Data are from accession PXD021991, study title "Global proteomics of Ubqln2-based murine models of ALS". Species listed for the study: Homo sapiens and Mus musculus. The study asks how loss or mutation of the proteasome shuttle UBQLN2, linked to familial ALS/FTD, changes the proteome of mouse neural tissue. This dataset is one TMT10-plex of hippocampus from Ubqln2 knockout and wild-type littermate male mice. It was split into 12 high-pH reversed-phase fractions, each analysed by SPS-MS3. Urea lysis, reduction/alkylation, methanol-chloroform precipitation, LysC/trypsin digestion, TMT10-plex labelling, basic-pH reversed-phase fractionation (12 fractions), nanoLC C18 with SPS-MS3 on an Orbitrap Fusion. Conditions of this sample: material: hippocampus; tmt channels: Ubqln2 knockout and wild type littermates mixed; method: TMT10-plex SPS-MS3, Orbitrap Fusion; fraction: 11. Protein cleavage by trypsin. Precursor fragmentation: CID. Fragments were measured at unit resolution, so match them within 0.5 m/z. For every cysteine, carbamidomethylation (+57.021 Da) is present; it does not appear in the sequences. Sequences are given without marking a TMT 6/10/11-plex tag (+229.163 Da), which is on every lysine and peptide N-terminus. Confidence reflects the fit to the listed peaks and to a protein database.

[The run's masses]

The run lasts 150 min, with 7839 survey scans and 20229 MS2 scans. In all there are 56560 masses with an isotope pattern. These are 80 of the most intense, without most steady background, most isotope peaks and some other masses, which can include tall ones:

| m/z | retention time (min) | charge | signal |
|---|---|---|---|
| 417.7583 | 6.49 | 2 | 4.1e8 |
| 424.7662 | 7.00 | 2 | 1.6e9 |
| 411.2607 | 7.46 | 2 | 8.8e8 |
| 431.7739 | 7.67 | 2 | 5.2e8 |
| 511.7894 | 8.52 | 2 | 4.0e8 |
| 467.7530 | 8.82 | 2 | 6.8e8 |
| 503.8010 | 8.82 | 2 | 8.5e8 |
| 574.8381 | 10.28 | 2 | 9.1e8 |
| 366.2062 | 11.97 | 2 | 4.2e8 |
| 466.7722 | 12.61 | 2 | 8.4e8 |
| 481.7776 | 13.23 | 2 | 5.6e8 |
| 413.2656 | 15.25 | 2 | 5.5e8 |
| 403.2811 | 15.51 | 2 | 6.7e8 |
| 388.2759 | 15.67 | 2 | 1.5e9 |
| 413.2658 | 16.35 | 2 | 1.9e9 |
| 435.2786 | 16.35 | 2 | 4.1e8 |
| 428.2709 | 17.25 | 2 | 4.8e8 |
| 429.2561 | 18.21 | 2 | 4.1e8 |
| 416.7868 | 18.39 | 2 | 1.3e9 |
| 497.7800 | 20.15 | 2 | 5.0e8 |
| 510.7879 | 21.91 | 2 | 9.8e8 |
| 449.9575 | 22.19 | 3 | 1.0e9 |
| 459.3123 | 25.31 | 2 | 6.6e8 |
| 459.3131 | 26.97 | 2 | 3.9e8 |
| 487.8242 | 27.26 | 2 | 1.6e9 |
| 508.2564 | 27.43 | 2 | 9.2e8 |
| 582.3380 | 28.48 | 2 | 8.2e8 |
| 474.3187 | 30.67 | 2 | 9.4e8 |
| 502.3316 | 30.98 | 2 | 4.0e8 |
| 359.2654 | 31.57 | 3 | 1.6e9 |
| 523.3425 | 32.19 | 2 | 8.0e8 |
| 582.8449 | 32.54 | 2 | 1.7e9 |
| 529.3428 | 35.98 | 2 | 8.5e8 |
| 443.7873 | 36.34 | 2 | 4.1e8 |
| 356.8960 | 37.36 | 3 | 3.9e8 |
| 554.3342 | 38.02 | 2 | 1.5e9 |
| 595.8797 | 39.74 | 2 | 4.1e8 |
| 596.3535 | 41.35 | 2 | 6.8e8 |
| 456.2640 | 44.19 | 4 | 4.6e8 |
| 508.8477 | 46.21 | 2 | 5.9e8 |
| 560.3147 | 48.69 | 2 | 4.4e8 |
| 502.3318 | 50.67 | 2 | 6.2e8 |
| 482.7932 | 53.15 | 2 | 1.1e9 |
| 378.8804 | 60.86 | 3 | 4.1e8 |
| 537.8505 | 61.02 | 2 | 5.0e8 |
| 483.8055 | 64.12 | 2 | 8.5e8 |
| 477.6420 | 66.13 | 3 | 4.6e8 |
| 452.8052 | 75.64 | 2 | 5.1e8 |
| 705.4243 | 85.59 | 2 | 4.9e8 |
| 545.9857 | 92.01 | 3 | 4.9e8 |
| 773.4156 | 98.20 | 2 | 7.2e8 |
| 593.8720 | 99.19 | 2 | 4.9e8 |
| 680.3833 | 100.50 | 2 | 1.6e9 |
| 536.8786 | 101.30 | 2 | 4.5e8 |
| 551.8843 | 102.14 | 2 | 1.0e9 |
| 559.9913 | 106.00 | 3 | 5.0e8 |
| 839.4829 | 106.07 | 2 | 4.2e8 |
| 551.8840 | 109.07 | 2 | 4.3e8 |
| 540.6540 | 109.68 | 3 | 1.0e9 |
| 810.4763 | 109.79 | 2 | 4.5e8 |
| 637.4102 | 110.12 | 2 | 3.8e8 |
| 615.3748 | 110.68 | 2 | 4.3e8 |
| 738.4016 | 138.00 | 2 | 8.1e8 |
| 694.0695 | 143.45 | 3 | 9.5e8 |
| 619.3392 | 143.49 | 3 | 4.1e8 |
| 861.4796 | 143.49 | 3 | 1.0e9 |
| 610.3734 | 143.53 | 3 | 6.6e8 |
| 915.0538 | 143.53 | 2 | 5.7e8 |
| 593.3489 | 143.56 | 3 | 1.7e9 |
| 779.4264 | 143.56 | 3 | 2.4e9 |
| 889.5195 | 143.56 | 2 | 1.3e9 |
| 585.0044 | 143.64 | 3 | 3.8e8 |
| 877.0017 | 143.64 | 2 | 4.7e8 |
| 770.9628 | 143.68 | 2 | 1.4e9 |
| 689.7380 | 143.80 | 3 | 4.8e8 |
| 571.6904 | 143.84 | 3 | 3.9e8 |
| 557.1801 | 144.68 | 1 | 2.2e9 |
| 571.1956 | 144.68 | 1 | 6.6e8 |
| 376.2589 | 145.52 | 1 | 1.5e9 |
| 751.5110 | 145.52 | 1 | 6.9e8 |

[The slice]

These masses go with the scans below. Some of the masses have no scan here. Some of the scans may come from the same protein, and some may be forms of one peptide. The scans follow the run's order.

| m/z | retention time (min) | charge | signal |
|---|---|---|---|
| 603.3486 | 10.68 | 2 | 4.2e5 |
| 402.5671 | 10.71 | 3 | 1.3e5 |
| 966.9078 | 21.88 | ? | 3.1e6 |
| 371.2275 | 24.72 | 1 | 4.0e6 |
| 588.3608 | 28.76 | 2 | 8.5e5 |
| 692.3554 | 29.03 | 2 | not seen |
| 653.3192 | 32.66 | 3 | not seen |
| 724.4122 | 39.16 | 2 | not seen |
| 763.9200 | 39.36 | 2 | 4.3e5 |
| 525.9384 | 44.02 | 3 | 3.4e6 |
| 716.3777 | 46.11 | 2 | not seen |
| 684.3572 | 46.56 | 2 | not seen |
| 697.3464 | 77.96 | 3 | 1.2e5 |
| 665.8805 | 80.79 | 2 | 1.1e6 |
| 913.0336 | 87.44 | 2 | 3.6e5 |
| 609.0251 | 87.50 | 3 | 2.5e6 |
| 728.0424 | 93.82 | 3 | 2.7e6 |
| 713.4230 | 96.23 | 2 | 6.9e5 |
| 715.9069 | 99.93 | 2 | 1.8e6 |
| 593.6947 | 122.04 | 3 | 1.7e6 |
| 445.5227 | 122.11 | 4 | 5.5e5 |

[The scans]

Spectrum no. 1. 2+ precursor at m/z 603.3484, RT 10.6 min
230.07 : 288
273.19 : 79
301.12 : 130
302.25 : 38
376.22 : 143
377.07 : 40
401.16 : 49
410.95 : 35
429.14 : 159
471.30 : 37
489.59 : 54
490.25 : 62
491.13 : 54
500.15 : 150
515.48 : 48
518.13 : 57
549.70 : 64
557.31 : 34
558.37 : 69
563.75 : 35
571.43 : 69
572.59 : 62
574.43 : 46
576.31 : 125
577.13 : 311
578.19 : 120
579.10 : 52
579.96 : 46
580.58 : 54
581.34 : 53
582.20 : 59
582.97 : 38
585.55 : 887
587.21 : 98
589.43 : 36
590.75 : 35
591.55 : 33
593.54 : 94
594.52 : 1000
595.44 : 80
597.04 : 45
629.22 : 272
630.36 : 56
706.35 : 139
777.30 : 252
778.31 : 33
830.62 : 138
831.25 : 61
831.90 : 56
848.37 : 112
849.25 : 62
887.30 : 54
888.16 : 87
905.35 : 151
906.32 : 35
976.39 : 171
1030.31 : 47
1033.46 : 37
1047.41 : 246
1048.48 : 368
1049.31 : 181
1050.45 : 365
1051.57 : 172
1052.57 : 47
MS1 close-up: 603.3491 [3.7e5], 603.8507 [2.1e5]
Putative IDs:
  AQAESNK, probability 99%
Source protein: Microtubule-actin cross-linking factor 1, isoforms 1/2/3/4 (Macf1, Q9QXZ0)
Peak assignments: a1 (273.19); b1 (301.12); y1 (376.22); y1 13C (377.07); a2 (401.16); b2 (429.14); y2 (490.25); b3 (500.15); y3 (577.13); y3 13C (578.19); p-H2O^2 (594.52); b4 (629.22); b4 13C (630.36); y4 (706.35); y5 (777.30); y5 13C (778.31); y6-H2O (887.30); y6 (905.35); y6 13C (906.32)

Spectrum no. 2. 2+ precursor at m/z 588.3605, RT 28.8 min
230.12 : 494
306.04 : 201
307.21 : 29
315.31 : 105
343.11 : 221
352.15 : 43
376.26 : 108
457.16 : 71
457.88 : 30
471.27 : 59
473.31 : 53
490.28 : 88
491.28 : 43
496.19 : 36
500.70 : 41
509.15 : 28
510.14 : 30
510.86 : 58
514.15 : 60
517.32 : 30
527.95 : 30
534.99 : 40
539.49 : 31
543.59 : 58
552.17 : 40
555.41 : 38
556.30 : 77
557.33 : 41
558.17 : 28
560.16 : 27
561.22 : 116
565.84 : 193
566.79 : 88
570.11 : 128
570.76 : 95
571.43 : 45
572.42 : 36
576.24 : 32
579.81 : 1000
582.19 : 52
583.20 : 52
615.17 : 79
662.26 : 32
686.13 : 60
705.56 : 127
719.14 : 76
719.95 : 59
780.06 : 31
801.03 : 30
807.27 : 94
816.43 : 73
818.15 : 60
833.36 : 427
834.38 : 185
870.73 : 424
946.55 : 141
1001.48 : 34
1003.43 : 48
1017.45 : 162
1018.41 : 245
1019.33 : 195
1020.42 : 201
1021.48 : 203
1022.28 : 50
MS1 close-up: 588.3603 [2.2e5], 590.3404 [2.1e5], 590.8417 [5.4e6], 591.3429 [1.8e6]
Putative IDs:
  INGTANK, probability 99%
Source protein: CUGBP, Elav-like family member 2 (Celf2, A0AAA9WVX7)
Peak assignments: a1 (315.31); b1 (343.11); y1 (376.26); b2 (457.16); y2 (490.28); b3-H2O (496.19); b3 (514.15); y3 (561.22); b4 (615.17); y4 (662.26); y6-NH3 (816.43); y6 (833.36); y6 13C (834.38)

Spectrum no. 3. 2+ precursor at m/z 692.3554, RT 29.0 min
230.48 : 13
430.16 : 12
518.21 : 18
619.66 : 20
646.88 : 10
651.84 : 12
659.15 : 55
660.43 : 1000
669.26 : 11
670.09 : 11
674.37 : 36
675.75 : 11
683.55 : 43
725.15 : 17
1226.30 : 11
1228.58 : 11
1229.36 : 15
Putative IDs:
  AENDM[+15.9949]AMK, probability 45%
  AENDMAM[+15.9949]K, probability 45%
The peaks do not settle the modification site.
Source protein: Calmodulin-regulated spectrin-associated protein 2 (Camsap2, Q8C1B1)
Peak assignments, assuming the first: b2 (430.16); b4 (659.15)

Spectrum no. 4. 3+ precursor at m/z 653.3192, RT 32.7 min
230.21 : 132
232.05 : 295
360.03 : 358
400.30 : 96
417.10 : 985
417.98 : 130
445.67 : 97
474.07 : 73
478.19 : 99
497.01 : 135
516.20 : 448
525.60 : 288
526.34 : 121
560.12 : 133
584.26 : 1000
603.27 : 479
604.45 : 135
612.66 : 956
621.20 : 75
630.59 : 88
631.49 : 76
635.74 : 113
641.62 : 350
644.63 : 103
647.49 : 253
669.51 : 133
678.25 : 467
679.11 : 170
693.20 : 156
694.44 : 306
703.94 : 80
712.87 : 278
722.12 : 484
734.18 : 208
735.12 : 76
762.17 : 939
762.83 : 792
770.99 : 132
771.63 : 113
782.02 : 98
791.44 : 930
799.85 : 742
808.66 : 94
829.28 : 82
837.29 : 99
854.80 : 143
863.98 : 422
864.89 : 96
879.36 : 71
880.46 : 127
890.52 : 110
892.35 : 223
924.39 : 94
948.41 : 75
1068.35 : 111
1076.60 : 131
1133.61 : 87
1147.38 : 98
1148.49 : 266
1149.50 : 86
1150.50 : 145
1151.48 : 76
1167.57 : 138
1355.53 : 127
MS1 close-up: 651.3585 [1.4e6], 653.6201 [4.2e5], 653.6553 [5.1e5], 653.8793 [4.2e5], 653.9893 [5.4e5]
Putative IDs:
  ATSSSSSSSGVGMSVGQGR, probability 99%
Source protein: Lamin-B2 (Lmnb2, P21619)
Peak assignments: y2 (232.05); y3 (360.03); y4 (417.10); y4 13C (417.98); y9^2 (445.67); y10^2 (474.07); y5 (516.20); b11^2 (584.26); y6 (603.27); y6 13C (604.45); b12^2 (612.66); p-H2O^3 (647.49); b13^2 (678.25); b14-H2O^2 (712.87); b14^2 (722.12); y7 (734.18); y7 13C (735.12); b15^2 (771.63); y8 (791.44); b16^2 (799.85); y18^2 (829.28); b7 (837.29); b17-H2O^2 (854.80); b17^2 (863.98); b18^2 (892.35); b8 (924.39); b10 (1068.35); b11 (1167.57); b13 (1355.53)

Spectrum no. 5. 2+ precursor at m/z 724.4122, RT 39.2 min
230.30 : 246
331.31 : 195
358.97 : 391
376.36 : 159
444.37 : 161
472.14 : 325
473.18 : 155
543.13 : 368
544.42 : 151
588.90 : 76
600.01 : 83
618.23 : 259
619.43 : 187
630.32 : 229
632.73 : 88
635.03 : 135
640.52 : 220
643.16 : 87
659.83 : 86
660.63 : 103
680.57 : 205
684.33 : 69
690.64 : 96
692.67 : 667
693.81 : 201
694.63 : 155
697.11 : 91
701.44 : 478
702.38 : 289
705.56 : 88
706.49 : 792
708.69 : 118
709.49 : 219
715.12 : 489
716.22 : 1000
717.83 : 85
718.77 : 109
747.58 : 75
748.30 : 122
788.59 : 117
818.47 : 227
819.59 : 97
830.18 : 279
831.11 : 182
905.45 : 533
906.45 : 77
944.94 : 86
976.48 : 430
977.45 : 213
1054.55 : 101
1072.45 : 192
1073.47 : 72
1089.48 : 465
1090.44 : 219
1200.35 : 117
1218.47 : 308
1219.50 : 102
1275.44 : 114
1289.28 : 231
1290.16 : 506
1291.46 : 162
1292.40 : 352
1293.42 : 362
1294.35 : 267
Putative IDs:
  ELASAEQNK, probability 99%
Source protein: DNA repair protein RAD50 (Rad50, P70388)
Peak assignments: b1 (358.97); y1 (376.36); a2 or y6-H2O^2 (444.37); b2 (472.14); b3 (543.13); y3 (618.23); b4 (630.32); b5-NH3 (684.33); b5 (701.44); p-H2O^2 (715.12); p-NH3^2 (716.22); y4 (747.58); y5 (818.47); y5 13C (819.59); b6 (830.18); b6 13C (831.11); y6 (905.45); y6 13C (906.45); y7 (976.48); y7 13C (977.45); b8-H2O (1054.55); b8 (1072.45); b8 13C (1073.47); y8 (1089.48); y8 13C (1090.44)

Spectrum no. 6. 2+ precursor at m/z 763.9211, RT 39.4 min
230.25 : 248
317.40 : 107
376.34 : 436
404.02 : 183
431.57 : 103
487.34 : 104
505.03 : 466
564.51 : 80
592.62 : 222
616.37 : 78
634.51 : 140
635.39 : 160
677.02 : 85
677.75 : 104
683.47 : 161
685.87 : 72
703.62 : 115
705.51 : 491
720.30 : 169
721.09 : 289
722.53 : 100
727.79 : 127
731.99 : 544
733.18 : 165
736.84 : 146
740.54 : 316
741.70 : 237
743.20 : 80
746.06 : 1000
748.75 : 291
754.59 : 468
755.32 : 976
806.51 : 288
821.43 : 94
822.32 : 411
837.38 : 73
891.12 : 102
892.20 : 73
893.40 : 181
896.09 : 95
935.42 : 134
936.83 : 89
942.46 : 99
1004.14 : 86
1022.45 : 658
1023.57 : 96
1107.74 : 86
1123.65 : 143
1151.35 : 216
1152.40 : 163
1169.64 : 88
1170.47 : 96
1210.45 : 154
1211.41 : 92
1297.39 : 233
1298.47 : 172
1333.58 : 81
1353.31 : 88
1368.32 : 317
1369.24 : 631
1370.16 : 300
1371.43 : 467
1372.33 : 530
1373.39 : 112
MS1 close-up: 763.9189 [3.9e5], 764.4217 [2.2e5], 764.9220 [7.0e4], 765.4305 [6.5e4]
Putative IDs:
  SSTSLTSEEK, probability 99%
Source protein: Synaptotagmin-4 (Syt4, P40749)
Peak assignments: y1 or a2 (376.34); b2 (404.02); b3-H2O or y2-H2O (487.34); y2 or b3 (505.03); y3-H2O (616.37); b5 (705.51); y4 (721.09); p-H2O^2 (754.59); b6 (806.51); y5 (822.32); b7 (893.40); y6 (935.42); y7 (1022.45); y7 13C (1023.57); y8 (1123.65); b9 (1151.35); b9 13C (1152.40); y9 (1210.45); y9 13C (1211.41)

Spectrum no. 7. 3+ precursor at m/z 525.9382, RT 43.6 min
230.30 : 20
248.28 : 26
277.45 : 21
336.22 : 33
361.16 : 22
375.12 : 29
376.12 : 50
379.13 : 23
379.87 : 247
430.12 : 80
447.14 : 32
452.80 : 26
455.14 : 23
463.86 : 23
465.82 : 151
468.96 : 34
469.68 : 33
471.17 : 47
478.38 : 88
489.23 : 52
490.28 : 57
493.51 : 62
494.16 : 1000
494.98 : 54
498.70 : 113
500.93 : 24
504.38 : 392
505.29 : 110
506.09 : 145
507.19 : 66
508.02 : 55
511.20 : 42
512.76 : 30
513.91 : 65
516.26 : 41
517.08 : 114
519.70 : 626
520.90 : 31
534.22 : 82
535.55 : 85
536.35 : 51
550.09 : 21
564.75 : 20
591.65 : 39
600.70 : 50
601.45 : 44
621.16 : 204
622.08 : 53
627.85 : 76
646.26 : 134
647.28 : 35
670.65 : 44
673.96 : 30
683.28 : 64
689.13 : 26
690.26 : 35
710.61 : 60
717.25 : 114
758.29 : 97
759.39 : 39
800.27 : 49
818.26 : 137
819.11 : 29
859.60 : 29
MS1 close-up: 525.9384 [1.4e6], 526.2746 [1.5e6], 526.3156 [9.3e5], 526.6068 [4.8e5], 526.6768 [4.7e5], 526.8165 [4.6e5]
Putative IDs:
  SSLEATHDMVTR, probability 99%
Source protein: Microtubule-actin cross-linking factor 1, isoforms 1/2/3/4 (Macf1, Q9QXZ0)
Peak assignments: y3 (375.12); a2 (376.12); y6^2 (379.87); y7^2 (430.12); y8^2 (465.82); b7^2 (478.38); y4 (506.09); y4 13C (507.19); b3 (517.08); p-H2O^3 (519.70); b8^2 (535.55); y5 (621.16); y5 13C (622.08); b4 (646.26); b4 13C (647.28); b5 (717.25); y6 (758.29); y6 13C (759.39); b6 (818.26); b6 13C (819.11)

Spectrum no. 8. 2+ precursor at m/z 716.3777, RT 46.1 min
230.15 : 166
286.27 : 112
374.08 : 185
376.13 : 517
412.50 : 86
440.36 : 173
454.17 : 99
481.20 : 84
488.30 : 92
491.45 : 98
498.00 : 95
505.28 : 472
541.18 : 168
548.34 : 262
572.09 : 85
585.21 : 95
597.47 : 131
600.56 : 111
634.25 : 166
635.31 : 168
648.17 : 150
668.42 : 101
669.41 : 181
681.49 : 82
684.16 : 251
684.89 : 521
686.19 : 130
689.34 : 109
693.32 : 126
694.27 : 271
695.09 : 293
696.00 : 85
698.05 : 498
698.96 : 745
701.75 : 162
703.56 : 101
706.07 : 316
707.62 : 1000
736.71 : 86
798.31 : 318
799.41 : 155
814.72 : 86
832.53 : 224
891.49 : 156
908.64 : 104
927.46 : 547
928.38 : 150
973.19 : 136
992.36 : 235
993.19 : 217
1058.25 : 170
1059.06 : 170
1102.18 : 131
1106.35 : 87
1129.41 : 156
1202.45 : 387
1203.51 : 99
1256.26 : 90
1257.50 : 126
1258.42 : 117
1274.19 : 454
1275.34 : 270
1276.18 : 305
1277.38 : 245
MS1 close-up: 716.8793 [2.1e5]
Putative IDs:
  PLTQEEMAQR, probability 99%
Source protein: Elongation factor-like GTPase 1 (Efl1, Q8C0D5)
Peak assignments: y3 (374.08); b2 (440.36); y4 (505.28); b3 (541.18); y5 (634.25); b4 (669.41); p-H2O^2 (707.62); b5 (798.31); b5 13C (799.41); y7 (891.49); b6 (927.46); b6 13C (928.38); y8 (992.36); b8 (1129.41); b9 (1257.50); b9 13C (1258.42)

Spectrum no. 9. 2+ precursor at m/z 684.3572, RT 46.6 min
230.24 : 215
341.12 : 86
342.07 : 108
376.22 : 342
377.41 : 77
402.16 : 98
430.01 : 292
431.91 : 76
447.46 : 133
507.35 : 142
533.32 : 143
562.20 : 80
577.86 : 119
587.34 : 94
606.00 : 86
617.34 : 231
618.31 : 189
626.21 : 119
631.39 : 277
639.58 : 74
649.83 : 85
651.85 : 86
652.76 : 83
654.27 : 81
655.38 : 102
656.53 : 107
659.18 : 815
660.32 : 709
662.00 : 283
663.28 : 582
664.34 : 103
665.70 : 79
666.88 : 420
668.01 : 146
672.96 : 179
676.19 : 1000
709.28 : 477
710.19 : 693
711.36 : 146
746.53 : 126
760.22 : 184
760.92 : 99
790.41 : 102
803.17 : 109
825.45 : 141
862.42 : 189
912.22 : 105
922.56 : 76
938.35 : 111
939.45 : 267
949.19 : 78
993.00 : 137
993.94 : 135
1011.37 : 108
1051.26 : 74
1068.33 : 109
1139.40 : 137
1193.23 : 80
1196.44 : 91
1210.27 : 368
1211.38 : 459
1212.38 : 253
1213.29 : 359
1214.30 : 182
Putative IDs:
  AENDMAMK, probability 95%
Source protein: Calmodulin-regulated spectrin-associated protein 2 (Camsap2, Q8C1B1)
Peak assignments: y1 (376.22); y1 13C (377.41); a2 (402.16); b2 (430.01); y2 (507.35); b4 (659.18); p-NH3^2 (676.19); y4 (709.28); b5 (790.41); y6 (938.35)

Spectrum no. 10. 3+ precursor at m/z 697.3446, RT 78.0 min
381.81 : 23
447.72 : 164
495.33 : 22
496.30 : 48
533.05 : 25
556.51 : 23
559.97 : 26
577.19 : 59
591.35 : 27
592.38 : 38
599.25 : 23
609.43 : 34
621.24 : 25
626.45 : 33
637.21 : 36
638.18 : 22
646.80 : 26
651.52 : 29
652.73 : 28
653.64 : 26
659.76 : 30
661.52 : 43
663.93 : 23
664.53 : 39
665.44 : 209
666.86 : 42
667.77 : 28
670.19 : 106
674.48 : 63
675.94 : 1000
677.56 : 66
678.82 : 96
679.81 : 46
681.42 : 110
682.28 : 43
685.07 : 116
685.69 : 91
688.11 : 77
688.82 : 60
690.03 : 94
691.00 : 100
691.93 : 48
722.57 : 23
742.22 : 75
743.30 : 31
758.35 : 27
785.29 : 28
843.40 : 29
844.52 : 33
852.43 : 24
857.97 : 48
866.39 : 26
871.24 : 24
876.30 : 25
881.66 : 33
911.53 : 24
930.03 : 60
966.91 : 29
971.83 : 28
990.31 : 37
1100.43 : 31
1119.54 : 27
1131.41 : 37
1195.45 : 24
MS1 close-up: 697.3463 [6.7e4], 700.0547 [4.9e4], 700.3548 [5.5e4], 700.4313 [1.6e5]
Putative IDs:
  VLNADTQETMM[+15.9949]DHALR, probability 95%
Source protein: Amyloid-beta A4 precursor protein-binding family A member 2 (Apba2, P98084)
Peak assignments: y4 (496.30); b3 (556.51); b4-H2O (609.43); y6 (758.35); b6 (843.40); y8 (990.31); b8 (1100.43); y9 (1119.54)

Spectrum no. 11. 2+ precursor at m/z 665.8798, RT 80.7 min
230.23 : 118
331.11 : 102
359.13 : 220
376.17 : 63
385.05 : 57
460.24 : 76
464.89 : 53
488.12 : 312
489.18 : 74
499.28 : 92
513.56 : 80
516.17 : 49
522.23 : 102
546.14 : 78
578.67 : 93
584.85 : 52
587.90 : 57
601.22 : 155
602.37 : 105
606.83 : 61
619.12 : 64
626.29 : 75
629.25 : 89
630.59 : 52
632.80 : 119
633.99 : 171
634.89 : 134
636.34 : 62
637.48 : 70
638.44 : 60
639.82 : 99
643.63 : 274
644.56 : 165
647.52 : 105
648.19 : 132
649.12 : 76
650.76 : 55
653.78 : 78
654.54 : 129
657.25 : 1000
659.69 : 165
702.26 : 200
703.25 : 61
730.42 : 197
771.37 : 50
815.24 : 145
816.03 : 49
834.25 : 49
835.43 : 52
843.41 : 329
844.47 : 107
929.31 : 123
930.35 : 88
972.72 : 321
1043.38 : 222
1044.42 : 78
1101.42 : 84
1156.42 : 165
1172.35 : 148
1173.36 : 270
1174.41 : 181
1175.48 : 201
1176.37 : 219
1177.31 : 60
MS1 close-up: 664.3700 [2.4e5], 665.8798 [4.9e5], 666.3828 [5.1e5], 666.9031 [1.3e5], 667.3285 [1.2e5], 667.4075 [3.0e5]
Putative IDs:
  EELTLNNIR, probability 99%
Source protein: ATP-dependent RNA helicase DDX25 (Ddx25, Q9QY15)
Peak assignments: a1 (331.11); b1 (359.13); y3-NH3 (385.05); a2 (460.24); b2 (488.12); b2 13C (489.18); y4 (516.17); b3 (601.22); y5 (629.25); b4 (702.26); b4 13C (703.25); y6 (730.42); b5 (815.24); y7 (843.41); y7 13C (844.47); b6 (929.31); b6 13C (930.35); y8 (972.72); b7 (1043.38); b7 13C (1044.42); b8 (1156.42)

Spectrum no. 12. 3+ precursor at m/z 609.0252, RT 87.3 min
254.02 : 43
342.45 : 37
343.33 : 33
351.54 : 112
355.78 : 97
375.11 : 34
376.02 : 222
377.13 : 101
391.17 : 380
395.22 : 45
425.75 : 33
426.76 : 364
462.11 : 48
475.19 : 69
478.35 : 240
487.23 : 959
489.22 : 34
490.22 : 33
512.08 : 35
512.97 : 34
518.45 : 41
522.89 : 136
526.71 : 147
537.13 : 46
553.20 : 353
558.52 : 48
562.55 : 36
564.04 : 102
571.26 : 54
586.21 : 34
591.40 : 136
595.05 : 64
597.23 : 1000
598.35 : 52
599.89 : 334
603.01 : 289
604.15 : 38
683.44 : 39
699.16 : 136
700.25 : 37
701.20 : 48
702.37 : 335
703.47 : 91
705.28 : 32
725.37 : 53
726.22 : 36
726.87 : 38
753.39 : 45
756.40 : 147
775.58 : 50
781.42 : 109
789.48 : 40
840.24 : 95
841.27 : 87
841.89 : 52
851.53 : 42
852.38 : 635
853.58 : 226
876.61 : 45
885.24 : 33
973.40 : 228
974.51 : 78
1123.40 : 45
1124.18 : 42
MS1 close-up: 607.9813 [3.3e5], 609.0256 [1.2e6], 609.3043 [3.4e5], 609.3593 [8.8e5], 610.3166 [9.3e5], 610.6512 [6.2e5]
Putative IDs:
  NVPGLAAPSSPTQK, probability 99%
Source protein: Serine/threonine-protein phosphatase 6 regulatory subunit 2 (Ppp6r2, Q8R3Q2)
Peak assignments: y4^2 (351.54); b5^2 (355.78); y1 (376.02); b6^2 (391.17); y5^2 (395.22); b7^2 (426.76); b8^2 (475.19); y7-H2O^2 (478.35); y7^2 (487.23); y8^2 (522.89); b10-H2O^2 (553.20); b4 (597.23); b4 13C (598.35); p-H2O^3 (603.01); y4 (702.37); y4 13C (703.47); b13^2 (725.37); a6 (753.39); b6 (781.42); y5 (789.48); b7 (852.38); y7 (973.40); y7 13C (974.51)

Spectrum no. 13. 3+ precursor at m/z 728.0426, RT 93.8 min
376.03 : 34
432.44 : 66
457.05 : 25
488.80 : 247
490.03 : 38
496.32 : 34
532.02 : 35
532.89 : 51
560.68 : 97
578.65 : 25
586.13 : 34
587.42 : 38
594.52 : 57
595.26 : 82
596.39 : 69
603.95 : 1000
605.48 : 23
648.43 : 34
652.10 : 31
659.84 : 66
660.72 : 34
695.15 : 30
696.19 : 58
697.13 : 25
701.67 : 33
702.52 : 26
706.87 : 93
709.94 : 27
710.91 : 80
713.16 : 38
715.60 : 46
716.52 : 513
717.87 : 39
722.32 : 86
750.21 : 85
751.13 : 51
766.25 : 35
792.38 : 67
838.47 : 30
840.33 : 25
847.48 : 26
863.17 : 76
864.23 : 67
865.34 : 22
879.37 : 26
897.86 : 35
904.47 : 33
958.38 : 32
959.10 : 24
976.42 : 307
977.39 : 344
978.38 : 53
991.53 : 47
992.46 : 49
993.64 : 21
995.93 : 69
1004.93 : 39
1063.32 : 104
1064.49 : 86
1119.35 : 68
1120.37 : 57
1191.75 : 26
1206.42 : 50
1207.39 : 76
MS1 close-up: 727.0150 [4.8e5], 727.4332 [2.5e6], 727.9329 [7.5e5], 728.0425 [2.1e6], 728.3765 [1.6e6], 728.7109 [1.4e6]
Putative IDs:
  CNVFLQQSPSGSSATTLR, probability 99%
Source protein: Microtubule-actin cross-linking factor 1, isoforms 1/2/3/4 (Macf1, Q9QXZ0)
Peak assignments: y10^2 (488.80); b3-NH3 (586.13); b8^2 (603.95); y14^2 (716.52); b4 (750.21); b4 13C (751.13); y8 (792.38); b5 (863.17); y9 (879.37); y10 (976.42); y11 (1063.32); y11 13C (1064.49); b7 (1119.35); b7 13C (1120.37); b8 (1206.42)

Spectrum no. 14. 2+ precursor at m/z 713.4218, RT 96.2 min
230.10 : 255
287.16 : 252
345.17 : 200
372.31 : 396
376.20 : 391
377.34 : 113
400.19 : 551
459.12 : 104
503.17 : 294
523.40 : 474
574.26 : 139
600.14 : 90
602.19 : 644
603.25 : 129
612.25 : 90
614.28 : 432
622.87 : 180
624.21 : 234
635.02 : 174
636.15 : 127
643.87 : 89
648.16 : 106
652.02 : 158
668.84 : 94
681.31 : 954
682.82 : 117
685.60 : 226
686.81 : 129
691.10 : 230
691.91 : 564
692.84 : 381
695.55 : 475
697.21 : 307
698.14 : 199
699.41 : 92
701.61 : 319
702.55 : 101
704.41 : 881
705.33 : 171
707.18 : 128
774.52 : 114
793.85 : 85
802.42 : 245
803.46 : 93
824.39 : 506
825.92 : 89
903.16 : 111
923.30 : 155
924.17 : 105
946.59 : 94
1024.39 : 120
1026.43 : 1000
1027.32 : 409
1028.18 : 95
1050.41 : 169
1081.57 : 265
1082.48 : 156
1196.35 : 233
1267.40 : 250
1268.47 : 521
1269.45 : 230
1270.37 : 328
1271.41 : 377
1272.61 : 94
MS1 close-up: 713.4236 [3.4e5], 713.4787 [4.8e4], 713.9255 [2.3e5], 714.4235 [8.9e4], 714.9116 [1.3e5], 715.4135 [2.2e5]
Putative IDs:
  DGTVISTFK, probability 99%
Source protein: Histone deacetylase 5 (Hdac5, Q9Z2V6)
Peak assignments: b1 (345.17); y1 (376.20); y1 13C (377.34); b3 (503.17); y2 (523.40); a4 (574.26); b4 (602.19); b4 13C (603.25); y3 (624.21); p-H2O^2 (704.41); b6 (802.42); b6 13C (803.46); y5 (824.39); b8 (1050.41); y8 (1081.57); y8 13C (1082.48)

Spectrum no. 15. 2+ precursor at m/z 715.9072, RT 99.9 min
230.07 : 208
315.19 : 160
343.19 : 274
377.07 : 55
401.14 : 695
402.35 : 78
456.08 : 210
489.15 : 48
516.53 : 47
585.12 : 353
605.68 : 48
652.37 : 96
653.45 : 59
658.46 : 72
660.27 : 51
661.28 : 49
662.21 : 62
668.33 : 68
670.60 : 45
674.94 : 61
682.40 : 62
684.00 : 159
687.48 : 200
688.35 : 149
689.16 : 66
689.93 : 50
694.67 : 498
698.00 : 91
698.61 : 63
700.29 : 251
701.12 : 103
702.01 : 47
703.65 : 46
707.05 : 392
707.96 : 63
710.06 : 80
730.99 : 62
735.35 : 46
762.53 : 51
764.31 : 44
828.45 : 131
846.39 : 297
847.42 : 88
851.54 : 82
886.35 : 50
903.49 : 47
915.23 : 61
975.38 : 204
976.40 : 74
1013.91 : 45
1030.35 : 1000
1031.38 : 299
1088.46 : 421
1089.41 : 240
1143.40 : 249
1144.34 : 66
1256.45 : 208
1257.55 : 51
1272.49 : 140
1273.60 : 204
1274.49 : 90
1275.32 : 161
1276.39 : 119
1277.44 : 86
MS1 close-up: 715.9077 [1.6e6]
Putative IDs:
  ILEENSDLIR, probability 99%
Source protein: Elongation factor-like GTPase 1 (Efl1, Q8C0D5)
Peak assignments: a1 (315.19); b1 (343.19); y3 (401.14); b2 (456.08); b3 (585.12); y6-NH3 (700.29); y6-NH3 13C (701.12); p-H2O^2 (707.05); b5 (828.45); y7 (846.39); y7 13C (847.42); b6 (915.23); y8 (975.38); y8 13C (976.40); b7 (1030.35); b7 13C (1031.38); y9 (1088.46); y9 13C (1089.41); b8 (1143.40); b8 13C (1144.34); b9 (1256.45); b9 13C (1257.55)

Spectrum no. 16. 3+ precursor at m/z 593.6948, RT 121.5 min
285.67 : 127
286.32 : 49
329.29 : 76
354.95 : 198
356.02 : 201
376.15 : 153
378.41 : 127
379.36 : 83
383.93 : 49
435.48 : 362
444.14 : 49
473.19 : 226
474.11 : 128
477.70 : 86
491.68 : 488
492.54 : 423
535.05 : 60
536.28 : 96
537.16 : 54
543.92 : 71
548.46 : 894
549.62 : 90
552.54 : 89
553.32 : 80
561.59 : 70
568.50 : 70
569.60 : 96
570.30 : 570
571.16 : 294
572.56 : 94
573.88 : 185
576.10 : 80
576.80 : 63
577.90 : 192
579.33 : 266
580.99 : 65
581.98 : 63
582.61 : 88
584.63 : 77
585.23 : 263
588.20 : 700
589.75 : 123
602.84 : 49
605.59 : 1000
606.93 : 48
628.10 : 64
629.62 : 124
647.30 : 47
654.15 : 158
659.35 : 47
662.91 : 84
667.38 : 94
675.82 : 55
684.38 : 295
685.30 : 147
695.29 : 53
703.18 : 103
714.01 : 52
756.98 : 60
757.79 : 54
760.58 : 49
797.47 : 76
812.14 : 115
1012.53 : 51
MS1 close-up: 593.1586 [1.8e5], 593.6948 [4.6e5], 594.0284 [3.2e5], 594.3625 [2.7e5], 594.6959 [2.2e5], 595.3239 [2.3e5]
Putative IDs:
  NFHQLLLNPPK, probability 99%
Source protein: Serine/threonine-protein phosphatase 6 regulatory subunit 2 (Ppp6r2, Q8R3Q2)
Peak assignments: y3^2 (285.67); y1 (376.15); b5^2 (435.48); y2 (473.19); b6^2 (491.68); b7^2 (548.46); y3 (570.30); b8^2 (605.59); b9^2 (654.15); y4-NH3 (667.38); y4 (684.38); y4 13C (685.30); y5 (797.47)

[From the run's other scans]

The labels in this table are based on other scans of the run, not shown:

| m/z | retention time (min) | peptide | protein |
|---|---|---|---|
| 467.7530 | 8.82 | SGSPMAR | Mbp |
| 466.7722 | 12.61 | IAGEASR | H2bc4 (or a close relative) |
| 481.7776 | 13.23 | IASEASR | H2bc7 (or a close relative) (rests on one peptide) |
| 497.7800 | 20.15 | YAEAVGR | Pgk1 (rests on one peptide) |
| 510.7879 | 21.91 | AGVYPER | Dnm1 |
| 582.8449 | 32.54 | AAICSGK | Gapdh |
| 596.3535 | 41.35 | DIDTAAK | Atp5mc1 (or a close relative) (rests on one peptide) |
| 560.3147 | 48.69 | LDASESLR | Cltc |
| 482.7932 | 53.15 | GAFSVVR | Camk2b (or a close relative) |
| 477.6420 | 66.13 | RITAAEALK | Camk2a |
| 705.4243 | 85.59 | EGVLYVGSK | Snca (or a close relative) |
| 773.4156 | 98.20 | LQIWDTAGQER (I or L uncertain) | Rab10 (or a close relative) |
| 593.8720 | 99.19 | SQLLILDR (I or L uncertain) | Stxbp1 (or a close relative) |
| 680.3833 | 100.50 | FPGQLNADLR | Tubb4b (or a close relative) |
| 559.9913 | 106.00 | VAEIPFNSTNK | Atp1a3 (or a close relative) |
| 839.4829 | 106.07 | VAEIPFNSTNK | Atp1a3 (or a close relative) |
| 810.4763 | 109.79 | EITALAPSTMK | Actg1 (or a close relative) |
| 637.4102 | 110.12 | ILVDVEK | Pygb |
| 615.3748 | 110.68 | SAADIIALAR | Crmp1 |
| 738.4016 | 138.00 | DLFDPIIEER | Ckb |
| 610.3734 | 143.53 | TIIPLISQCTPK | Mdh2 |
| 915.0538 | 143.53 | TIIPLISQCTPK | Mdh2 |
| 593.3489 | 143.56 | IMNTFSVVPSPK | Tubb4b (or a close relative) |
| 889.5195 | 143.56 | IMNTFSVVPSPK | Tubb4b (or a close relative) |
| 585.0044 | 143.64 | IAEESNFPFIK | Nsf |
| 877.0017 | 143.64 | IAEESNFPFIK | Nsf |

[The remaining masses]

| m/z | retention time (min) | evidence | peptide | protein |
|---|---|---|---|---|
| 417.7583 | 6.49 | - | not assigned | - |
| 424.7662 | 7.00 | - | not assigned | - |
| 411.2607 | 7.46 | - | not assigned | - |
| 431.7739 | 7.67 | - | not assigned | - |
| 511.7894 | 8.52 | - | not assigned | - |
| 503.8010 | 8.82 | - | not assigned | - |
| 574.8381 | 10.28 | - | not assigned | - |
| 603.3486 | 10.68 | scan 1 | AQAESNK | Macf1 |
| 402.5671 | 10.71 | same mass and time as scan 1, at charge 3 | AQAESNK | Macf1 |
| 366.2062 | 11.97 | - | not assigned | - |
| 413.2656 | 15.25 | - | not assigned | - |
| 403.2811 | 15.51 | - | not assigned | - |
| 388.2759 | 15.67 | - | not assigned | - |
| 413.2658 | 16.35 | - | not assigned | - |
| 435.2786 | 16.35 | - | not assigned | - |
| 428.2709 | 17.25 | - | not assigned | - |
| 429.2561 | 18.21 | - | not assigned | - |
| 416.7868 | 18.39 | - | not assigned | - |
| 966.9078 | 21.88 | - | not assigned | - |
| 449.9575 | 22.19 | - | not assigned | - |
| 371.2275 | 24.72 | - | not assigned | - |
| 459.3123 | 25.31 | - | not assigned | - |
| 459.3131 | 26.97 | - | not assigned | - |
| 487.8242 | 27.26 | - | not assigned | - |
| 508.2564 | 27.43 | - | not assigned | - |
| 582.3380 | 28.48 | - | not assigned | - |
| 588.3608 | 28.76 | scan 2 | INGTANK | Celf2 |
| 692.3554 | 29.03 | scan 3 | AENDM[+15.9949]AMK (site uncertain) | Camsap2 |
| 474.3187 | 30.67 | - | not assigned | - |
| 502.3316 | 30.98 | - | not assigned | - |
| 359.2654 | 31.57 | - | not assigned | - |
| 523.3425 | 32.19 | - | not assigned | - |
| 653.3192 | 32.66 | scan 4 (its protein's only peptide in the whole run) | ATSSSSSSSGVGMSVGQGR | Lmnb2 (rests on one peptide) |
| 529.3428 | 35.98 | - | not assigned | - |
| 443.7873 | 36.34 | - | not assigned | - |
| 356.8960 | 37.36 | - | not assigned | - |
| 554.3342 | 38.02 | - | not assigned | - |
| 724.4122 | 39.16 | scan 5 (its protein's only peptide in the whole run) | ELASAEQNK | Rad50 (rests on one peptide) |
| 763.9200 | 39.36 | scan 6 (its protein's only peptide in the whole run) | SSTSLTSEEK | Syt4 (rests on one peptide) |
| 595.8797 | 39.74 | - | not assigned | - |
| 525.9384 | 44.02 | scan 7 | SSLEATHDMVTR | Macf1 |
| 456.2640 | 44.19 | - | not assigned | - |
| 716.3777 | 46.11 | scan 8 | PLTQEEMAQR | Efl1 |
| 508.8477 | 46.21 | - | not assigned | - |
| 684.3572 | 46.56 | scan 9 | AENDMAMK | Camsap2 |
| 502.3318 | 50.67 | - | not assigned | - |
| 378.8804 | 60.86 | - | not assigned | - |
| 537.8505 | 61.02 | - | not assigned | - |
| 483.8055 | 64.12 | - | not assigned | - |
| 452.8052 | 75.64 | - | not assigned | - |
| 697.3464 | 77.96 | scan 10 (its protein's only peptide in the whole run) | VLNADTQETMM[+15.9949]DHALR | Apba2 (rests on one peptide) |
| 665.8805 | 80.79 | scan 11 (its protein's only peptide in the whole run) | EELTLNNIR | Ddx25 (rests on one peptide) |
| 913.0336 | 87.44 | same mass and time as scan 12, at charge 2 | NVPGLAAPSSPTQK | Ppp6r2 |
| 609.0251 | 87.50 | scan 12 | NVPGLAAPSSPTQK | Ppp6r2 |
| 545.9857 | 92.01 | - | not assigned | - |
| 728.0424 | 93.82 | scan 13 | CNVFLQQSPSGSSATTLR | Macf1 |
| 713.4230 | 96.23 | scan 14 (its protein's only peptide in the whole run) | DGTVISTFK | Hdac5 (rests on one peptide) |
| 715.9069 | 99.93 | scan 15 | ILEENSDLIR | Efl1 |
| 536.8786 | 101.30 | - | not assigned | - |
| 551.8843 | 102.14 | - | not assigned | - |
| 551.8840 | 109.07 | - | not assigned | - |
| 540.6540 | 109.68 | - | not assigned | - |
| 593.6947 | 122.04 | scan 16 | NFHQLLLNPPK | Ppp6r2 |
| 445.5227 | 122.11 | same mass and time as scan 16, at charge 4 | NFHQLLLNPPK | Ppp6r2 |
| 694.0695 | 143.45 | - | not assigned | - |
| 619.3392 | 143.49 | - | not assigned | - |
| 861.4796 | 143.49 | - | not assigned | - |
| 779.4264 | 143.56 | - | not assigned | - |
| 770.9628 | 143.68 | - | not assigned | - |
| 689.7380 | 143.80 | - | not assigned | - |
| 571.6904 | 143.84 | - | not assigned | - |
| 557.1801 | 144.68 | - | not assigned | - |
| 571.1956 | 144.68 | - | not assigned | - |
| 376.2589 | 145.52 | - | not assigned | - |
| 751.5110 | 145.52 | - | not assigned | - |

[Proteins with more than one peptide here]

- Scans 1, 7 and 13: 3 peptides of Microtubule-actin cross-linking factor 1, isoforms 1/2/3/4 (Macf1, Q9QXZ0). These scans cover residues 1115-1132, 4129-4140 and 4467-4473 of its 7354 residues.
- Scans 8 and 15: 2 peptides of Elongation factor-like GTPase 1 (Efl1, Q8C0D5). These scans cover residues 432-441 and 765-774 of its 1127 residues.
- Scans 12 and 16: 2 peptides of Serine/threonine-protein phosphatase 6 regulatory subunit 2 (Ppp6r2, Q8R3Q2). These scans cover residues 314-324 and 661-674 of its 923 residues.